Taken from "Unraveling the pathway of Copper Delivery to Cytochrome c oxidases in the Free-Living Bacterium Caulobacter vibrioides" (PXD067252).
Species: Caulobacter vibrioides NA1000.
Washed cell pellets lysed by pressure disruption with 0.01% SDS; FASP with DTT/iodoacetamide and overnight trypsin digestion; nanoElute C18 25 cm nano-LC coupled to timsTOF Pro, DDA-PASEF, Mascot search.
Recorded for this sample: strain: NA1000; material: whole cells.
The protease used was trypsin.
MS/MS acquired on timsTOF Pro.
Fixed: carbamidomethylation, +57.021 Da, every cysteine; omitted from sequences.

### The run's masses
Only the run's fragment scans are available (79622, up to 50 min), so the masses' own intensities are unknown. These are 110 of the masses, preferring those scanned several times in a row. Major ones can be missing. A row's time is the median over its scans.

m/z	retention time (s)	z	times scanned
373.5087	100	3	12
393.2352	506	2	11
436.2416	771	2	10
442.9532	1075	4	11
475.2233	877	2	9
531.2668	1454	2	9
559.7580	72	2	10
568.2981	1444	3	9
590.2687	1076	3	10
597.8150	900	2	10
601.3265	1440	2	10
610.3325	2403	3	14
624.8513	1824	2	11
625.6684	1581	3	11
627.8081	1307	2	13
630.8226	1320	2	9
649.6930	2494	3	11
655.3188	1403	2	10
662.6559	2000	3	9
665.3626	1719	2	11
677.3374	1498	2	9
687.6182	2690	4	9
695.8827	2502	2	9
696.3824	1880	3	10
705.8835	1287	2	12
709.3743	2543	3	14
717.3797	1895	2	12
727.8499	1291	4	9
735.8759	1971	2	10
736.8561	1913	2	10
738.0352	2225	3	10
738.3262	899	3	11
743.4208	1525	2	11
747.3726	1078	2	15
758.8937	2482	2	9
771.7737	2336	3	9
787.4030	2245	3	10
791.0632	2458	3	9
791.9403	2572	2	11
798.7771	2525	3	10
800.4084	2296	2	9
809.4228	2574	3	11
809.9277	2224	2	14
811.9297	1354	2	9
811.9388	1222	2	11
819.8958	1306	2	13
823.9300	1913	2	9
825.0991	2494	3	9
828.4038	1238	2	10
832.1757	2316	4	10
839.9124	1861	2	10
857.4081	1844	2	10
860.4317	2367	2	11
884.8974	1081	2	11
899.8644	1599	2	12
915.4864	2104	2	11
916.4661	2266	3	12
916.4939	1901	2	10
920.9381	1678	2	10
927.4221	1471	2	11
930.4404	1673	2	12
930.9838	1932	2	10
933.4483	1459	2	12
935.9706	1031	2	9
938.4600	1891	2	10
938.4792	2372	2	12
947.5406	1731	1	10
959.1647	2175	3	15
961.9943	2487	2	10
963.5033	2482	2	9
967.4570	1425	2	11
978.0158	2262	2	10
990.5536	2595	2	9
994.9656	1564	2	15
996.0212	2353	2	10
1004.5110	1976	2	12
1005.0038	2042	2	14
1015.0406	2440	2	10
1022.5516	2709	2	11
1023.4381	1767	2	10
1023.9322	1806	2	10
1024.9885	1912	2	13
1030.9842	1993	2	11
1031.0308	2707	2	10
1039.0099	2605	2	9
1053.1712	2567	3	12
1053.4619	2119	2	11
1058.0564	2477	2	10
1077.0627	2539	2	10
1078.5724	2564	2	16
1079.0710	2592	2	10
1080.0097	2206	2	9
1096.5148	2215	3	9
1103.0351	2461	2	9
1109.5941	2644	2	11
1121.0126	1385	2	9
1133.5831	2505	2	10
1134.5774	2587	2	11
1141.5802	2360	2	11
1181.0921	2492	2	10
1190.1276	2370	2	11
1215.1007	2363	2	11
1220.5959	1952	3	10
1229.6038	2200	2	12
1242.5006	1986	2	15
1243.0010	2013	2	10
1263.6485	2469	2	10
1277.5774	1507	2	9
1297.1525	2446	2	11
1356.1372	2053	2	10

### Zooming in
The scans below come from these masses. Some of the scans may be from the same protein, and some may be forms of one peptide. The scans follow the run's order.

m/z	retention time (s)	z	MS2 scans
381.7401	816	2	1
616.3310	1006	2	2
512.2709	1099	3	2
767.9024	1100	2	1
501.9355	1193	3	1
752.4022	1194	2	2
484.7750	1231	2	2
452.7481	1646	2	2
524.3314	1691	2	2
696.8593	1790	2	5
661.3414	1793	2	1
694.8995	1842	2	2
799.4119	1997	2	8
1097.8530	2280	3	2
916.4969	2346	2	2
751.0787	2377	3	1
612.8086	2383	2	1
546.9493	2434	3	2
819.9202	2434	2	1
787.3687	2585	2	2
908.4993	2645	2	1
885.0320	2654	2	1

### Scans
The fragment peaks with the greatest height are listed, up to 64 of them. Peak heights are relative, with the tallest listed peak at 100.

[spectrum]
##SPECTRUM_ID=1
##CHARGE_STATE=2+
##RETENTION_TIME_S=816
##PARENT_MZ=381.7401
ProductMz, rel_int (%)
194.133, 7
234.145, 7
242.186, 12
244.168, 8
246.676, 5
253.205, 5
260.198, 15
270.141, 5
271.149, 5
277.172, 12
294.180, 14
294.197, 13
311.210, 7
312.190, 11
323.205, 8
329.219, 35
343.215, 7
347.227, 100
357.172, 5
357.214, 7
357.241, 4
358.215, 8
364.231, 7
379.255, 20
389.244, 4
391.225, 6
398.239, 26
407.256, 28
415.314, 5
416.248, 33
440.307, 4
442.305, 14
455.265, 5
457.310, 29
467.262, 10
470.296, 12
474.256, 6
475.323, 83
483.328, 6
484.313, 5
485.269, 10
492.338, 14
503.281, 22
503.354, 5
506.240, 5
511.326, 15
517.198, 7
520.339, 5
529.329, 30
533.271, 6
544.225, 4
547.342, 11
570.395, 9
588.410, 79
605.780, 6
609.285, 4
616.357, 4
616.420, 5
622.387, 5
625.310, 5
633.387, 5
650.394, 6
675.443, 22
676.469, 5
Peak assignments:
260.20	y2
347.23	y3
475.32	y4
588.41	y5
675.44	y6
416.25	b4
503.28	b5
616.36	b6
242.19	y2-H2O
329.22	y3-H2O
457.31	y4-H2O
570.40	y5-H2O
270.14	b3-H2O
398.24	b4-H2O
485.27	b5-H2O
442.31	internal LKSL
First choice: SSLKSLK (very strong)
Source protein: Large ribosomal subunit protein bL36 (rpmJ, B8H4S1)

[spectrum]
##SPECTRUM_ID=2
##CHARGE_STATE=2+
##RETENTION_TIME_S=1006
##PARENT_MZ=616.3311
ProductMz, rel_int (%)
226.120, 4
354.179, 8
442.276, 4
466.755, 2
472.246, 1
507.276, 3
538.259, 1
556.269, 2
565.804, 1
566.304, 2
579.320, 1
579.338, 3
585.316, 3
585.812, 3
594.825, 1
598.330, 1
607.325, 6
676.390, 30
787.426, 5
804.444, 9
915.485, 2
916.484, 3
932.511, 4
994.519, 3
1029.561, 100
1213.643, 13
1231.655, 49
Peak assignments:
442.28	y4
579.34	y5
676.39	y6
804.44	y7
932.51	y8
466.76	y8^2
1029.56	y9
565.80	y10^2
556.27	b5
787.43	y7-NH3
915.49	y8-NH3
538.26	b5-H2O
607.33	precursor-H2O^2
1231.66	precursor
226.12	internal PQ
354.18	internal PQQ
566.30	y10^2+i
916.48	y8-NH3+i
First choice: TTPQQPHGPLR (very strong)
Source protein: tRNA (guanine-N(7)-)-methyltransferase (trmB, B8GX04)

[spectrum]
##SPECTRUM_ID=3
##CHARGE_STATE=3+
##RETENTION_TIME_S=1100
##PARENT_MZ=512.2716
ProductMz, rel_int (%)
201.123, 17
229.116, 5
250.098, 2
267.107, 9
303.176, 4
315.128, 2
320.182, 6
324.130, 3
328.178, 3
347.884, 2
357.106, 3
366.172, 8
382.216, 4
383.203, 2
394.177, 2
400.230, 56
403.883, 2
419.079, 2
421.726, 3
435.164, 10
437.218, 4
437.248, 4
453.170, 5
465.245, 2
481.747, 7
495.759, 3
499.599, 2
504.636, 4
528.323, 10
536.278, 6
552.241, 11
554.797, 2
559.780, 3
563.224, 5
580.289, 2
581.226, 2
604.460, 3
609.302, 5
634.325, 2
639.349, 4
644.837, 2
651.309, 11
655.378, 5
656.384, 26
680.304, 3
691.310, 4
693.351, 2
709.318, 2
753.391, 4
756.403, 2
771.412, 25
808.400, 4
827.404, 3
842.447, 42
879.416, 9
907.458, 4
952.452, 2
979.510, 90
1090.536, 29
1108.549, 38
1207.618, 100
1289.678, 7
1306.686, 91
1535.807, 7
Peak assignments:
303.18	y2
400.23	y3
528.32	y4
656.38	y5
771.41	y6
842.45	y7
421.73	y7^2
979.51	y8
1108.55	y9
1207.62	y10
1306.69	y11
229.12	b2
693.35	b6
879.42	b8
383.20	y3-NH3
639.35	y5-NH3
320.18	y5-NH3^2
753.39	y6-H2O
481.75	y8-NH3^2
1090.54	y9-H2O
1289.68	y11-NH3
644.84	y11-H2O^2
559.78	b10-NH3^2
201.12	a2
267.11	internal EH
315.13	internal ADQ
324.13	internal HAD
437.22	internal VEHA
453.17	internal EHAD
465.25	internal VVEH
First choice: DLVVEHADQKPQR (very strong)
Source protein: Hot dog superfamily thioesterase (CCNA_00361, A0A0H3C3E4)

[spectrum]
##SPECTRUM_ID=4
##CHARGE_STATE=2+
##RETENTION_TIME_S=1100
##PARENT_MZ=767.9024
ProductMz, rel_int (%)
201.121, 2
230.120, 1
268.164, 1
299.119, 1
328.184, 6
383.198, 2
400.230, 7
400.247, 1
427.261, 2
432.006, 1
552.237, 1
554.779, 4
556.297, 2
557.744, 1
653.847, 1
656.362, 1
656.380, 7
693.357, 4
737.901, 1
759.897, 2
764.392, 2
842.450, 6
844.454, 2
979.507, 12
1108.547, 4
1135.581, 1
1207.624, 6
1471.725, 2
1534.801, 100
The same neutral mass as scan 3, in a different charge state and at about the same time. Shared peaks include that scan's b6, y3, y5, y7, y8, y9 and y10.
Peak assignments:
400.23	y3
656.38	y5
842.45	y7
979.51	y8
1108.55	y9
554.78	y9^2
1207.62	y10
653.85	y11^2
328.18	b3
427.26	b4
556.30	b5
693.36	b6
764.39	b7
1135.58	b10
383.20	y3-NH3
201.12	a2
1534.80	precursor
First choice: DLVVEHADQKPQR (very strong)
Source protein: Hot dog superfamily thioesterase (CCNA_00361, A0A0H3C3E4)

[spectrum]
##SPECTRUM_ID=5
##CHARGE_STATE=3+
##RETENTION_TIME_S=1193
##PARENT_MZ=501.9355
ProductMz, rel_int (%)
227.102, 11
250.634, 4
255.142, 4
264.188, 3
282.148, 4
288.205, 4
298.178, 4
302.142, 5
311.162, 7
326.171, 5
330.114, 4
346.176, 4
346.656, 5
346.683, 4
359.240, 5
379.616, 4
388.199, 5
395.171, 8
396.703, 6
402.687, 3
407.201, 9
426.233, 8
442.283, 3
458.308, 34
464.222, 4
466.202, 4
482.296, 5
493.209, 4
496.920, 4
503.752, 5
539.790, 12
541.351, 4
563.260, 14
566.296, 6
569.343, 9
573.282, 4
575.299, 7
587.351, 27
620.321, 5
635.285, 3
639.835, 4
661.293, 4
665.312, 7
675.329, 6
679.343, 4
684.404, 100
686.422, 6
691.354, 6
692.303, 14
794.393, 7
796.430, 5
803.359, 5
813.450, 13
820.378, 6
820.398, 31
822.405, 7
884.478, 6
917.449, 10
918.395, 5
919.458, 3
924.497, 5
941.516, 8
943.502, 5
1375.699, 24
Peak assignments:
288.21	y2
359.24	y3
458.31	y4
587.35	y5
684.40	y6
813.45	y7
884.48	y8
941.52	y9
539.79	y10^2
575.30	y11^2
639.84	y12^2
1375.70	y13
426.23	b4
282.15	b5^2
620.32	b6
691.35	b7
346.18	b7^2
820.40	b8
917.45	b9
573.28	b11^2
569.34	y5-H2O
796.43	y7-NH3
924.50	y9-NH3
566.30	y11-H2O^2
679.34	y13-H2O^2
302.14	b6-NH3^2
803.36	b8-NH3
227.10	internal PE
326.17	internal PEV
395.17	internal EAHG
563.26	internal PEAHGA
First choice: KPEAHGAEPEVALR (very strong)
Source protein: Zinc-finger pilus regulatory protein ZitP (zitP, A0A0H3CAB7)

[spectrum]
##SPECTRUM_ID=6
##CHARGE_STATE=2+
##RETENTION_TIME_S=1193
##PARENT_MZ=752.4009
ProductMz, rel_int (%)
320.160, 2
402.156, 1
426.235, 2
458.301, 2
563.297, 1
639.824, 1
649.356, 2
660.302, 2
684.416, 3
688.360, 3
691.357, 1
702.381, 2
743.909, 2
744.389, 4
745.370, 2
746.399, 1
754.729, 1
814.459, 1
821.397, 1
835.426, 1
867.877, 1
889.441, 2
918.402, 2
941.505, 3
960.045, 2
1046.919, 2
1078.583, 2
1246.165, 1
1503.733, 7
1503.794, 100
Same neutral mass as scan 5, in a different charge state and at about the same time. The peaks in common include scan 5's b4, b7, y4, y6, y9 and y12^2.
Peak assignments:
458.30	y4
684.42	y6
941.51	y9
1078.58	y10
639.82	y12^2
688.36	y13^2
426.24	b4
563.30	b5
691.36	b7
1503.79	precursor
First choice: KPEAHGAEPEVALR (strong)
Source protein: Zinc-finger pilus regulatory protein ZitP (zitP, A0A0H3CAB7)

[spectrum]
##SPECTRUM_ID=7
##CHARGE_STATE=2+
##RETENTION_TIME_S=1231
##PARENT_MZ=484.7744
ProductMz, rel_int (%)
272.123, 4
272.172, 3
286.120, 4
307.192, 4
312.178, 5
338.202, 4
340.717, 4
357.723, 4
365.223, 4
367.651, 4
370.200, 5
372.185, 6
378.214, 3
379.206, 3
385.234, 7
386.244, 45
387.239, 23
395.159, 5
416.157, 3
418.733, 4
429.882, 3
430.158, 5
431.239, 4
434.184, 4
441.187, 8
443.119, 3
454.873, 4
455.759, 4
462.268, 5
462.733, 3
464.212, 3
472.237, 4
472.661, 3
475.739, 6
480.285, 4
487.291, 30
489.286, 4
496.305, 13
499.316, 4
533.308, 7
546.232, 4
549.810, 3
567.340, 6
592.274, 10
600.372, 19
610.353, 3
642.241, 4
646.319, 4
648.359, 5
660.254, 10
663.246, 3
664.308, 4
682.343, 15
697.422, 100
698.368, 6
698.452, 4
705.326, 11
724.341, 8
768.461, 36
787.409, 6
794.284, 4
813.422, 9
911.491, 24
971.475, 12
Peak assignments:
386.24	y4
487.29	y5
600.37	y6
697.42	y7
768.46	y8
272.12	b3
480.29	internal PLTPA
First choice: AEAPLTPAAK (very strong)
Source protein: Flagellar motor switch protein FliM (fliM, B8GXB5)

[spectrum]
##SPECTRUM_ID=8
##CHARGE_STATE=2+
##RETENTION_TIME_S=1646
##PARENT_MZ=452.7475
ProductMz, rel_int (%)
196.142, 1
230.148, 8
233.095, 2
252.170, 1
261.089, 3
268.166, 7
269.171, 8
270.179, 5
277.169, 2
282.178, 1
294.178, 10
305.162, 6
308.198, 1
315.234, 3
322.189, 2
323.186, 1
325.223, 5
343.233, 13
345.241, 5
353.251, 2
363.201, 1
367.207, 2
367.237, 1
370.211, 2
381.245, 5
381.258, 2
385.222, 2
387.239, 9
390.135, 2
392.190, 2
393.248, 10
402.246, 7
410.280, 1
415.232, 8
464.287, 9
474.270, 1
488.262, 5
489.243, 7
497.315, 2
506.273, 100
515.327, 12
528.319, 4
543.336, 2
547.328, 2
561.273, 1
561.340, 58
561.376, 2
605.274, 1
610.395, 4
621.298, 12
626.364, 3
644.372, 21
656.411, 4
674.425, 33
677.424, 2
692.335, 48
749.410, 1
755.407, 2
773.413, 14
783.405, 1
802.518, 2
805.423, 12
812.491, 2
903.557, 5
Peak assignments:
322.19	y2
506.27	y4
621.30	y5
692.34	y6
805.42	y7
305.16	y2-NH3
392.19	y3-NH3
488.26	y4-H2O
489.24	y4-NH3
First choice: VLADPSFR (very strong)
Source protein: tRNA (guanine-N(7)-)-methyltransferase (trmB, B8GX04)
Likely interfering peptide: TKIPAVFK, charge 2, m/z 452.29; its peaks: b2 230.15, b3 343.23, y3 393.25, y4 464.29, y5 561.34, b6 610.40, y6 674.43, y7 802.52

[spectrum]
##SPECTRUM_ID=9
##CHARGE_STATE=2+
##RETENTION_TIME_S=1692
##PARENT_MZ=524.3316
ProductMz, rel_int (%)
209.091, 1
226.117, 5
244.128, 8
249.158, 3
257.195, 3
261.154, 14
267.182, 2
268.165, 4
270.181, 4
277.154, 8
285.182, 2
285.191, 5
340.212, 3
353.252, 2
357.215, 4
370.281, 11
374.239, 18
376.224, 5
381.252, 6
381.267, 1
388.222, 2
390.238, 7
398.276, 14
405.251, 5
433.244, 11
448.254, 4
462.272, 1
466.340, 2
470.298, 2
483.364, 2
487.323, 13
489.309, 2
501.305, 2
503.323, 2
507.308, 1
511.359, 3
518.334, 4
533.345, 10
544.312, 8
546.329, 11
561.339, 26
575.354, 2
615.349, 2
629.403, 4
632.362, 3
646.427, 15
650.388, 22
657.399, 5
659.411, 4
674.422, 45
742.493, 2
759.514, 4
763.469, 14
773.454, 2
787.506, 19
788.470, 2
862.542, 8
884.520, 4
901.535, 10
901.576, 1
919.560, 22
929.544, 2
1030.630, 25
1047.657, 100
Peak assignments:
261.15	y2
374.24	y3
487.32	y4
650.39	y5
763.47	y6
862.54	y7
919.56	y8
285.19	b3
398.28	b4
561.34	b5
674.42	b6
787.51	b7
244.13	y2-NH3
357.22	y3-NH3
470.30	y4-NH3
267.18	b3-H2O
268.17	b3-NH3
381.25	b4-NH3
544.31	b5-NH3
657.40	b6-NH3
884.52	b8-NH3
257.20	a3
370.28	a4
533.35	a5
646.43	a6
759.51	a7
1047.66	precursor
249.16	internal IY-CO
270.18	internal GVI
277.15	internal IY
376.22	internal VIY
390.24	internal IYI
433.24	internal GVIY
489.31	internal VIYI
503.32	internal IYII
First choice: KGVIYIINK (very strong)
Source protein: Large ribosomal subunit protein bL36 (rpmJ, B8H4S1)

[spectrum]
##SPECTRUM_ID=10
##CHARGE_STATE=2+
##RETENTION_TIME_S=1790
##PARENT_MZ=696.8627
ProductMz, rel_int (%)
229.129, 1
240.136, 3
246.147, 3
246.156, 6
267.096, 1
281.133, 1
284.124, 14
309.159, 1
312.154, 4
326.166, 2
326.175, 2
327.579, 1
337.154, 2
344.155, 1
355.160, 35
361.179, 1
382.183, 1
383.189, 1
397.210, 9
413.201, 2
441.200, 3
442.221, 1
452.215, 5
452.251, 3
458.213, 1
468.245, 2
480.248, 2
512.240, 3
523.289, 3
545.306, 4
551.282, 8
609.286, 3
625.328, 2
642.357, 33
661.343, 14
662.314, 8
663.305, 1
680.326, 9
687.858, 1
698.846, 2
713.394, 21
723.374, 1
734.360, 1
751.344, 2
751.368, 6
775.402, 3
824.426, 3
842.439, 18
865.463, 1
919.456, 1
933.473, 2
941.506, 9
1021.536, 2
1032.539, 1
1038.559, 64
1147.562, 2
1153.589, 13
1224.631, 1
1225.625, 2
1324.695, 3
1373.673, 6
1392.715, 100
Peak assignments:
246.16	y2
361.18	y3
545.31	y5
642.36	y6
713.39	y7
842.44	y8
941.51	y9
1038.56	y10
1153.59	y11
1224.63	y12
661.34	y13^2
240.14	b3
355.16	b4
452.22	b5
551.28	b6
680.33	b7
751.37	b8
919.46	b10
1032.54	b11
1147.56	b12
229.13	y2-NH3
344.16	y3-NH3
625.33	y6-NH3
824.43	y8-H2O
1021.54	y10-NH3
337.15	b4-H2O
662.31	b7-H2O
523.29	a6
687.86	precursor-H2O^2
1392.72	precursor
284.12	internal PAD
312.15	internal DPV
397.21	internal PVEA
441.20	internal DPVE
468.25	internal PAIDA
480.25	internal PADPV
609.29	internal PADPVE
1225.63	y12+i
First choice: APADPVEAPAIDAR (very strong)
Source protein: Biotin carboxyl carrier protein of acetyl-CoA carboxylase (CCNA_01960, A0A0H3C9I8)

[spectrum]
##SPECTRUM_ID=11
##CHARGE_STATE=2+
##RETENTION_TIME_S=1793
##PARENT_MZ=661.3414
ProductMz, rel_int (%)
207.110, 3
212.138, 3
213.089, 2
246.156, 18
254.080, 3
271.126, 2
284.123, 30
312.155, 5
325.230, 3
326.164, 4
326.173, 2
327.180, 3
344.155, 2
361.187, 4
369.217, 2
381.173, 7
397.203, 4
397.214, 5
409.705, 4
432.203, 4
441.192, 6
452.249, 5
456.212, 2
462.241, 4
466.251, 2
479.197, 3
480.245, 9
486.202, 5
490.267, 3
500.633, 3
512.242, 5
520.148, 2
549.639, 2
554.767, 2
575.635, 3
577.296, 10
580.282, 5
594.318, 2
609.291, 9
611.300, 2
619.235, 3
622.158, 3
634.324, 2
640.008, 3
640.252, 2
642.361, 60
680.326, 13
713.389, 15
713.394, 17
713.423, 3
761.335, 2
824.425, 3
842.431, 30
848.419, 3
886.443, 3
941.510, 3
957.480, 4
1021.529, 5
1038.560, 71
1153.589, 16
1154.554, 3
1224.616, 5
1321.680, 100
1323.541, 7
Relative to scan 10, the neutral mass is about 71.04 Da lighter. Shared peaks include scan 10's y3, y6, y7, y8, y9, y10, y11 and y12. Shifted by that mass: scan 10's b4 to 284.12 (b3 here), b5 to 381.17 (b4 here), b6 to 480.25 (b5 here), b7 to 609.29 (b6 here), b8 to 680.33 (b7 here).
Peak assignments:
246.16	y2
361.19	y3
642.36	y6
713.39	y7
842.43	y8
941.51	y9
1038.56	y10
1153.59	y11
577.30	y11^2
1224.62	y12
284.12	b3
381.17	b4
480.25	b5
609.29	b6
680.33	b7
848.42	b9
344.16	y3-NH3
824.43	y8-H2O
1021.53	y10-NH3
462.24	b5-H2O
452.25	a5
1321.68	precursor
213.09	internal DP
312.16	internal DPV
326.17	internal PVE
First choice: PADPVEAPAIDAR (very strong)
Source protein: Biotin carboxyl carrier protein of acetyl-CoA carboxylase (CCNA_01960, A0A0H3C9I8)

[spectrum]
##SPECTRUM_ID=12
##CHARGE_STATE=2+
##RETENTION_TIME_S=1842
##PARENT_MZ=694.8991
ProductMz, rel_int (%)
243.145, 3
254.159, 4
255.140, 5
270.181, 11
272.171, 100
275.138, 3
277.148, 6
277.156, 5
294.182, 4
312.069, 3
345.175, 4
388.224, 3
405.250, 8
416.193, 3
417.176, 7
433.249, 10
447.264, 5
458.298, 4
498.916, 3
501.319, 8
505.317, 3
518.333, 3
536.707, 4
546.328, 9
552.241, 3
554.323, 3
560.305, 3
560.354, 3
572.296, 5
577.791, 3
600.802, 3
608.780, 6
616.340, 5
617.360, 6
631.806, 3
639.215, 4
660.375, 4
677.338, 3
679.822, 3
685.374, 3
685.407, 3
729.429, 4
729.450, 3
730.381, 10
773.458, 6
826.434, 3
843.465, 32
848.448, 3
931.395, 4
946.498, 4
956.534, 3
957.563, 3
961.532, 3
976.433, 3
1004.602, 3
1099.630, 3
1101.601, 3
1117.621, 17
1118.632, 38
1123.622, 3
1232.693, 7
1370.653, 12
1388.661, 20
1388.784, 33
Peak assignments:
272.17	y2
616.34	y5
730.38	y6
843.47	y7
560.31	y9^2
1232.69	y10
270.18	b3
546.33	b5
773.46	b7
1117.62	b10
254.16	y2-H2O
826.43	y7-NH3
1101.60	y9-H2O
518.33	a5
1388.78	precursor
243.15	internal NK
277.16	internal IY
345.18	internal KTD
First choice: GVIYIINKTDPR (very strong)
Source protein: Large ribosomal subunit protein bL36 (rpmJ, B8H4S1)

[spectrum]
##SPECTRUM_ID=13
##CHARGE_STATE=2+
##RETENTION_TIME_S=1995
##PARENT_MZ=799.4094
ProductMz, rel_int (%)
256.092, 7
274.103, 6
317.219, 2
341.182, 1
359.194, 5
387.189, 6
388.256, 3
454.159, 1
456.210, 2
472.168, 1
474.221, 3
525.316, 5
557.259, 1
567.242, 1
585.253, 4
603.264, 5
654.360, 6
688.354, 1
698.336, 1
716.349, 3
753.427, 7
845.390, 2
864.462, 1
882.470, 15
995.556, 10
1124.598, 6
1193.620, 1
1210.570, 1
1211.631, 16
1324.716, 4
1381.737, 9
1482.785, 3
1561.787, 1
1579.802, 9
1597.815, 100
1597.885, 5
Peak assignments:
317.22	y3
388.26	y4
525.32	y5
654.36	y6
753.43	y7
882.47	y8
995.56	y9
1124.60	y10
1211.63	y11
1324.72	y12
1381.74	y13
1482.79	y14
274.10	b3
387.19	b4
474.22	b5
603.26	b6
716.35	b7
845.39	b8
1210.57	b11
864.46	y8-H2O
1193.62	y11-H2O
256.09	b3-H2O
456.21	b5-H2O
585.25	b6-H2O
698.34	b7-H2O
359.19	a4
688.35	a7
1597.82	precursor
First choice: DTGLSEIEVEHAGLK (very strong)
Source protein: Biotin carboxyl carrier protein of acetyl-CoA carboxylase (CCNA_01960, A0A0H3C9I8)

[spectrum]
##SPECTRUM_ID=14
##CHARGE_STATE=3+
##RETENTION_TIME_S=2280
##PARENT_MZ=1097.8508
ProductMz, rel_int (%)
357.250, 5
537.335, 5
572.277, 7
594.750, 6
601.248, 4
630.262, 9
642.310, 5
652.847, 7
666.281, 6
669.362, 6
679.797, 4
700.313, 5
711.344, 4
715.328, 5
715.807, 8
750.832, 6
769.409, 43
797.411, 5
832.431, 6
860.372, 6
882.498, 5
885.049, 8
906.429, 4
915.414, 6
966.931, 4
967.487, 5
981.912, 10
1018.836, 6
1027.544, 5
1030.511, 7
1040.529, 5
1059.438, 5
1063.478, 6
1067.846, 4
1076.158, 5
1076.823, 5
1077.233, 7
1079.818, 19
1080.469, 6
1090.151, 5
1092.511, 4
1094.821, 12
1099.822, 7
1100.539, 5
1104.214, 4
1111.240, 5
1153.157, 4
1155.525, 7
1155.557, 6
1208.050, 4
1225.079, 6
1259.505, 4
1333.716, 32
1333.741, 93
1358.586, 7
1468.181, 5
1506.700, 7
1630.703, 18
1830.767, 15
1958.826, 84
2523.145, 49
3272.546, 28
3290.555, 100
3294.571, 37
Peak assignments:
357.25	y3
769.41	y7
882.50	y8
1333.74	y13
967.49	y19^2
1059.44	b10
594.75	b11^2
1259.51	b12
630.26	b12^2
1358.59	b13
679.80	b13^2
750.83	b15^2
1958.83	b19
2523.15	b25
1468.18	b29^2
First choice: SQGDRDEAAEEAVAAEAEEPPVSALPGEELPK (strong)
Source protein: Zinc-finger pilus regulatory protein ZitP (zitP, A0A0H3CAB7)

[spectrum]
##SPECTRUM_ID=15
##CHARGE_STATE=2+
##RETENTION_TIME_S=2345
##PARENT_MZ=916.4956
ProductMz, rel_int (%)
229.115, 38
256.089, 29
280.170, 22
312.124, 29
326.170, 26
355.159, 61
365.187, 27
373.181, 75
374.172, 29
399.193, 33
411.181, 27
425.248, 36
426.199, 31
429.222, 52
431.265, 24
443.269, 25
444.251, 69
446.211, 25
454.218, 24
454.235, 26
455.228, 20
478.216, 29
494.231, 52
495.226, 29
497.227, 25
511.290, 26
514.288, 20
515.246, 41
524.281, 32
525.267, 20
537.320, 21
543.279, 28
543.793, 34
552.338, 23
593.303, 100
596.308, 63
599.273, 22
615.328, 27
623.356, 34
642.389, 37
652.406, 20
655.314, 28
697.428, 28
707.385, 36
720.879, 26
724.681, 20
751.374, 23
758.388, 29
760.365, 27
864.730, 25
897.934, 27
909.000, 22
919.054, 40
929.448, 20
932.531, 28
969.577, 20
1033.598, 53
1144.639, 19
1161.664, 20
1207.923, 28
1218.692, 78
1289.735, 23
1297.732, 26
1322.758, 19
Peak assignments:
365.19	y3
494.23	y4
593.30	y5
1033.60	y9
1161.66	y10
1218.69	y11
1289.74	y12
373.18	b4
543.28	b6
642.39	y6-CH4SO
1144.64	y10-NH3
355.16	b4-H2O
454.24	b5-H2O
525.27	b6-H2O
596.31	b7-H2O
First choice: VGDTVAAGQTLLIVEAM(ox)K (strong)
Source protein: Biotin carboxyl carrier protein of acetyl-CoA carboxylase (CCNA_01960, A0A0H3C9I8)

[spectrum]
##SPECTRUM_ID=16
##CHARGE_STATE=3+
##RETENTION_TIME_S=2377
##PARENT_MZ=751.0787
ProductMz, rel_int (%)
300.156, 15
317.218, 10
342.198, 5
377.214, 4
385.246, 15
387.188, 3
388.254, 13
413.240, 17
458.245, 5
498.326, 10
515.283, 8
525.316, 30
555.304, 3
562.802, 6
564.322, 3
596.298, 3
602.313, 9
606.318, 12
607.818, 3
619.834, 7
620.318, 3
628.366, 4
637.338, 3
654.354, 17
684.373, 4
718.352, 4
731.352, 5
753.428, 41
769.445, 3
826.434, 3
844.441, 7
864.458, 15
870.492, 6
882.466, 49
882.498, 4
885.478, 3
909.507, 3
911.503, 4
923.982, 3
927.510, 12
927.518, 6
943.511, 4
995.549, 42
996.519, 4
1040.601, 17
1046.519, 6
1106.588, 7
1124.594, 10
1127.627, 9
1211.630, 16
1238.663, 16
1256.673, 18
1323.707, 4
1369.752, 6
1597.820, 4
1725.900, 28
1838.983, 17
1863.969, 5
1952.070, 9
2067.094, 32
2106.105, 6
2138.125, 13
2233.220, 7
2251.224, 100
Peak assignments:
317.22	y3
388.25	y4
525.32	y5
654.35	y6
753.43	y7
377.21	y7^2
882.47	y8
995.55	y9
1124.59	y10
562.80	y10^2
1211.63	y11
606.32	y11^2
1597.82	y15
1725.90	y16
1838.98	y17
1952.07	y18
2067.09	y19
2138.13	y20
300.16	b3
413.24	b4
769.45	b7
870.49	b8
927.52	b9
1040.60	b10
1127.63	b11
564.32	b11^2
1256.67	b12
1369.75	b13
1863.97	b17
996.52	b19^2
637.34	y6-NH3
864.46	y8-H2O
1106.59	y10-H2O
909.51	b9-H2O
1238.66	b12-H2O
619.83	b12-H2O^2
620.32	b12-NH3^2
923.98	b17-NH3^2
385.25	a4
2251.22	precursor
387.19	internal DTGL
First choice: LADILKDTGLSEIEVEHAGLK (weak); IADILKDTGLSEIEVEHAGLK (weak)
Leucine and isoleucine cannot be told apart here.
Source protein: Biotin carboxyl carrier protein of acetyl-CoA carboxylase (CCNA_01960, A0A0H3C9I8)

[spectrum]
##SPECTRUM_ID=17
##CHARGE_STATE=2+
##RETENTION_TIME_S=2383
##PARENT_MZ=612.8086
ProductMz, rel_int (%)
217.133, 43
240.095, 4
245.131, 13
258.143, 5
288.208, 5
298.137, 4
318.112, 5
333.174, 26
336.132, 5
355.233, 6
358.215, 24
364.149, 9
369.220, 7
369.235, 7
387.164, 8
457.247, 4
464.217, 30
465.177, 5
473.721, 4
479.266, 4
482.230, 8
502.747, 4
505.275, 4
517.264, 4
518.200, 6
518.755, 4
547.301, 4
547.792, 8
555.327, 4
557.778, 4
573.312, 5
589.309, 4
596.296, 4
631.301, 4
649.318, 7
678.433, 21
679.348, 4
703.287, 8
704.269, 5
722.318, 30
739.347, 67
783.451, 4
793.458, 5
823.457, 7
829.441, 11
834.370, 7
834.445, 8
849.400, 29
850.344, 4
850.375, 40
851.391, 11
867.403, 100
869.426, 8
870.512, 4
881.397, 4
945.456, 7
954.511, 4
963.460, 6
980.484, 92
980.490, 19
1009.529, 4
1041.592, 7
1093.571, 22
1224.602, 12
Peak assignments:
333.17	y3
464.22	y4
739.35	y6
867.40	y7
980.48	y8
1093.57	y9
245.13	b2
358.22	b3
258.14	y2-H2O
722.32	y6-NH3
849.40	y7-H2O
850.38	y7-NH3
963.46	y8-NH3
482.23	y8-NH3^2
217.13	a2
1224.60	precursor
318.11	internal MGE
355.23	internal LLQ
465.18	internal FMGE
First choice: MLLQQFMGEK (very strong)
Source protein: Flagellar motor switch protein FliM (fliM, B8GXB5)

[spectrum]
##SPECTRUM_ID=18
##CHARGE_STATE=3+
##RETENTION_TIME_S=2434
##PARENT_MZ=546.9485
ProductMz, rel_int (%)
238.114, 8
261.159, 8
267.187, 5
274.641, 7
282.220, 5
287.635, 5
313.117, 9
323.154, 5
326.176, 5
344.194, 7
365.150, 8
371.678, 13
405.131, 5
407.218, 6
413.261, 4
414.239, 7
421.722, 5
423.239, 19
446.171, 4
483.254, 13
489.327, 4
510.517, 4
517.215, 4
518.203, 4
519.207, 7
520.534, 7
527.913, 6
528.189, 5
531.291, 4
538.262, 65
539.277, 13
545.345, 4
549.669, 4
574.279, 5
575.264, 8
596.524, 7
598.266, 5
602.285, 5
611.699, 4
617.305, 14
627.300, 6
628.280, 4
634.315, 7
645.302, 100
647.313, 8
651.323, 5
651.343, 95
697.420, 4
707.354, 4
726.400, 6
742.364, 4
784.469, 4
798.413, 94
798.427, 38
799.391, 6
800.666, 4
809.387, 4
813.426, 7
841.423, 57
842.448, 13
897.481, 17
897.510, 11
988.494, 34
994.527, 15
Peak assignments:
423.24	y3
538.26	y4
651.34	y5
326.18	y5^2
798.41	y6
897.48	y7
994.53	y8
414.24	b4
287.64	b5^2
645.30	b6
323.15	b6^2
371.68	b7^2
841.42	b8
988.49	b9
634.32	y5-NH3
628.28	b6-NH3
617.31	a6
813.43	a8
261.16	internal FL
344.19	internal PVF
446.17	internal LGDC
First choice: KLGDCAPVFLDFTR (very strong)
Source protein: tRNA (guanine-N(7)-)-methyltransferase (trmB, B8GX04)

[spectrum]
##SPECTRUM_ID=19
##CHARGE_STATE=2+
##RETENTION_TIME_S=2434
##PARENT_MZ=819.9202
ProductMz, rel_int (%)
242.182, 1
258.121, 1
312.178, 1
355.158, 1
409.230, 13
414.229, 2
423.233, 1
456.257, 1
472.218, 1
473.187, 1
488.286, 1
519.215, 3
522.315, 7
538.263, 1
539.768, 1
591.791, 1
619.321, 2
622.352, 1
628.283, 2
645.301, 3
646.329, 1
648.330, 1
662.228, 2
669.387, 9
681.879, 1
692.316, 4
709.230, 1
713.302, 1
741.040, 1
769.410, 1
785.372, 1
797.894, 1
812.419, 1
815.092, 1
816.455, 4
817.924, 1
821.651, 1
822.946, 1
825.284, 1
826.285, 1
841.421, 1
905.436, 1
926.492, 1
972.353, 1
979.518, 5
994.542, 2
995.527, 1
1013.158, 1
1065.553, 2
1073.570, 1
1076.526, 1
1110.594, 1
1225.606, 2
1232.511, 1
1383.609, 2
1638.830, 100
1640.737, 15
The same neutral mass as scan 18, in a different charge state and at about the same time. Shared peaks include that scan's b4, b6, b8, y3, y4 and y8.
Peak assignments:
423.23	y3
538.26	y4
994.54	y8
1065.55	y9
1225.61	y10
242.18	b2
414.23	b4
645.30	b6
841.42	b8
628.28	b6-NH3
1638.83	precursor
First choice: KLGDCAPVFLDFTR (strong)
Source protein: tRNA (guanine-N(7)-)-methyltransferase (trmB, B8GX04)

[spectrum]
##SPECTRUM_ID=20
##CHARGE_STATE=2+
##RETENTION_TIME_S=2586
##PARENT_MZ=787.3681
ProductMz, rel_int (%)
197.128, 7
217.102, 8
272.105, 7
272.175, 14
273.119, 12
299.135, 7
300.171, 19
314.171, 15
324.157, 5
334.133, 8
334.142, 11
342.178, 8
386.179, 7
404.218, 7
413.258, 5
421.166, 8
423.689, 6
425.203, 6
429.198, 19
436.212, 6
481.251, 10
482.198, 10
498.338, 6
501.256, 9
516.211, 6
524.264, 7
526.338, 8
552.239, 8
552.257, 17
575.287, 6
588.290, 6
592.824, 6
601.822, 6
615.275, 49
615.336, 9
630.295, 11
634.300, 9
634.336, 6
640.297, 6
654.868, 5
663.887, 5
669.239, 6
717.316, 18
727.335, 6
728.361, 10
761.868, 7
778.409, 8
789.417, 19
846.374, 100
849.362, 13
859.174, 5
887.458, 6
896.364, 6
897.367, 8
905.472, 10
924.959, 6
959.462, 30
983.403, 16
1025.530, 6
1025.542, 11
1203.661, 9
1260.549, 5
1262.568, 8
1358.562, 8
Peak assignments:
634.30	y5
846.37	y7
423.69	y7^2
959.46	y8
1260.55	y10
314.17	b3
429.20	b4
615.28	b5
728.36	b6
273.12	y2-NH3
First choice: DVVDWLPDACLDR (strong)
Source protein: tRNA (guanine-N(7)-)-methyltransferase (trmB, B8GX04)

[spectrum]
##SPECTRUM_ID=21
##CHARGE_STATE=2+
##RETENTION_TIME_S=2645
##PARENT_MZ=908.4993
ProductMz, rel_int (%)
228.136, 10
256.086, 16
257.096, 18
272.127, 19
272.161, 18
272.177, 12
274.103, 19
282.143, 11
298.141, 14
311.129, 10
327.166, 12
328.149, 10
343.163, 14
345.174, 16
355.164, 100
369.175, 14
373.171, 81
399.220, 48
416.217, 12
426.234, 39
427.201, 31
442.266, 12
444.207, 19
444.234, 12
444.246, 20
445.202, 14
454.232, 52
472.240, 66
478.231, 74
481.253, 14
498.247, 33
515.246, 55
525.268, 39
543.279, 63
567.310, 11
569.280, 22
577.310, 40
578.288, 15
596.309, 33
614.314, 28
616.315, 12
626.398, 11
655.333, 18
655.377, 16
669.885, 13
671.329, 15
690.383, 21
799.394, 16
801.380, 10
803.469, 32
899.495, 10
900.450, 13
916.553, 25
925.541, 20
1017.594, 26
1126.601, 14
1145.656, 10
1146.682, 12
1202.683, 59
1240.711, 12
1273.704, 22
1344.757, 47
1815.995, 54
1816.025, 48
Relative to scan 15, the neutral mass is about 15.99 Da lighter. The peaks in common include scan 15's b6. Moved by the same mass: that scan's y4 to 478.23, y5 to 577.31, y9 to 1017.59, y10 to 1145.66, y11 to 1202.68.
Peak assignments:
478.23	y4
577.31	y5
690.38	y6
803.47	y7
916.55	y8
1017.59	y9
1145.66	y10
1202.68	y11
1273.70	y12
1344.76	y13
272.13	b3
373.17	b4
472.24	b5
543.28	b6
614.31	b7
671.33	b8
799.39	b9
900.45	b10
1126.60	b12
355.16	b4-H2O
454.23	b5-H2O
525.27	b6-H2O
596.31	b7-H2O
345.17	a4
444.25	a5
899.50	precursor-H2O^2
1816.00	precursor
272.16	internal TVA
274.10	internal GDT
First choice: VGDTVAAGQTLLIVEAMK (very strong)
Source protein: Biotin carboxyl carrier protein of acetyl-CoA carboxylase (CCNA_01960, A0A0H3C9I8)

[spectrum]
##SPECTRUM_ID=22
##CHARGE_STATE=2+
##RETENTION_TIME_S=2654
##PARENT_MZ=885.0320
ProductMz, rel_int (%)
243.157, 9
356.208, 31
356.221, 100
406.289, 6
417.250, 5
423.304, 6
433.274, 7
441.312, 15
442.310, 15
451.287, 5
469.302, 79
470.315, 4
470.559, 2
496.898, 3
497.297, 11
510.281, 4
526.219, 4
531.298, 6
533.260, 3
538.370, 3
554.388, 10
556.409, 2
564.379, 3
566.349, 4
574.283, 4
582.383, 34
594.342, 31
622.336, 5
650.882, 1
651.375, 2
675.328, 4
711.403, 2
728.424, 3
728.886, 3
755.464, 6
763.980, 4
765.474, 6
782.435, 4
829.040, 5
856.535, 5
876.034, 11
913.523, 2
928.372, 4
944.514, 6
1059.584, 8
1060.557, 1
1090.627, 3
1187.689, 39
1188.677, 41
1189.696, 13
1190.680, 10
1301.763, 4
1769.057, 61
Peak assignments:
755.46	y6
856.54	y7
1090.63	y9
1187.69	y10
594.34	y10^2
650.88	y11^2
763.98	y13^2
356.22	b3
469.30	b4
582.38	b5
913.52	b8
451.29	b4-H2O
564.38	b5-H2O
554.39	a5
876.03	precursor-H2O^2
1769.06	precursor
First choice: IELLLPYATLEPIRK (very strong)
Source protein: Flagellar motor switch protein FliM (fliM, B8GXB5)

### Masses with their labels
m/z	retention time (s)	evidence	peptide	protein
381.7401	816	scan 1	SSLKSLK	rpmJ
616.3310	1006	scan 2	TTPQQPHGPLR	trmB
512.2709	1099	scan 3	DLVVEHADQKPQR	Hot dog superfamily thioesterase (A0A0H3C3E4)
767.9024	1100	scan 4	DLVVEHADQKPQR	Hot dog superfamily thioesterase (A0A0H3C3E4)
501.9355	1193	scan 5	KPEAHGAEPEVALR	zitP
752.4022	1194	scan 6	KPEAHGAEPEVALR	zitP
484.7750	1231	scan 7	AEAPLTPAAK	fliM
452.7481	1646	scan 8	VLADPSFR	trmB
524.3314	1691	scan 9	KGVIYIINK	rpmJ
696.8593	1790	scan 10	APADPVEAPAIDAR	Biotin carboxyl carrier protein of acetyl-CoA carboxylase (A0A0H3C9I8)
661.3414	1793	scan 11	PADPVEAPAIDAR	Biotin carboxyl carrier protein of acetyl-CoA carboxylase (A0A0H3C9I8)
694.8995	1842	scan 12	GVIYIINKTDPR	rpmJ
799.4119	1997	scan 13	DTGLSEIEVEHAGLK	Biotin carboxyl carrier protein of acetyl-CoA carboxylase (A0A0H3C9I8)
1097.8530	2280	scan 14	SQGDRDEAAEEAVAAEAEEPPVSALPGEELPK	zitP
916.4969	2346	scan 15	VGDTVAAGQTLLIVEAM(ox)K	Biotin carboxyl carrier protein of acetyl-CoA carboxylase (A0A0H3C9I8)
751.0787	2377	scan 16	LADILKDTGLSEIEVEHAGLK (I or L uncertain)	Biotin carboxyl carrier protein of acetyl-CoA carboxylase (A0A0H3C9I8)
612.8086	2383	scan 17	MLLQQFMGEK	fliM
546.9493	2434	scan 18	KLGDCAPVFLDFTR	trmB
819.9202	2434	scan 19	KLGDCAPVFLDFTR	trmB
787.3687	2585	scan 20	DVVDWLPDACLDR	trmB
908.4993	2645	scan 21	VGDTVAAGQTLLIVEAMK	Biotin carboxyl carrier protein of acetyl-CoA carboxylase (A0A0H3C9I8)
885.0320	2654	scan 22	IELLLPYATLEPIRK	fliM

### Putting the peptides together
- Scans 1, 9 and 12: 3 peptides of Large ribosomal subunit protein bL36 (rpmJ, B8H4S1). These scans cover residues 5-11 and 23-35 of its 41 residues.
- Scans 2, 8, 18, 19 and 20: 4 peptides of tRNA (guanine-N(7)-)-methyltransferase (trmB, B8GX04). These scans cover residues 2-12, 114-126, 181-188 and 212-225 of its 226 residues.
- Scans 5, 6 and 14: 2 peptides of Zinc-finger pilus regulatory protein ZitP (zitP, A0A0H3CAB7). These scans cover residues 67-98 and 269-282 of its 319 residues.
- Scans 7, 17 and 22: 3 peptides of Flagellar motor switch protein FliM (fliM, B8GXB5). These scans cover residues 254-278 and 358-367 of its 374 residues.
- Scans 10, 11, 13, 15, 16 and 21: 5 peptides of Biotin carboxyl carrier protein of acetyl-CoA carboxylase (CCNA_01960, A0A0H3C9I8). These scans cover residues 6-19, 24-44 and 119-136 of its 170 residues.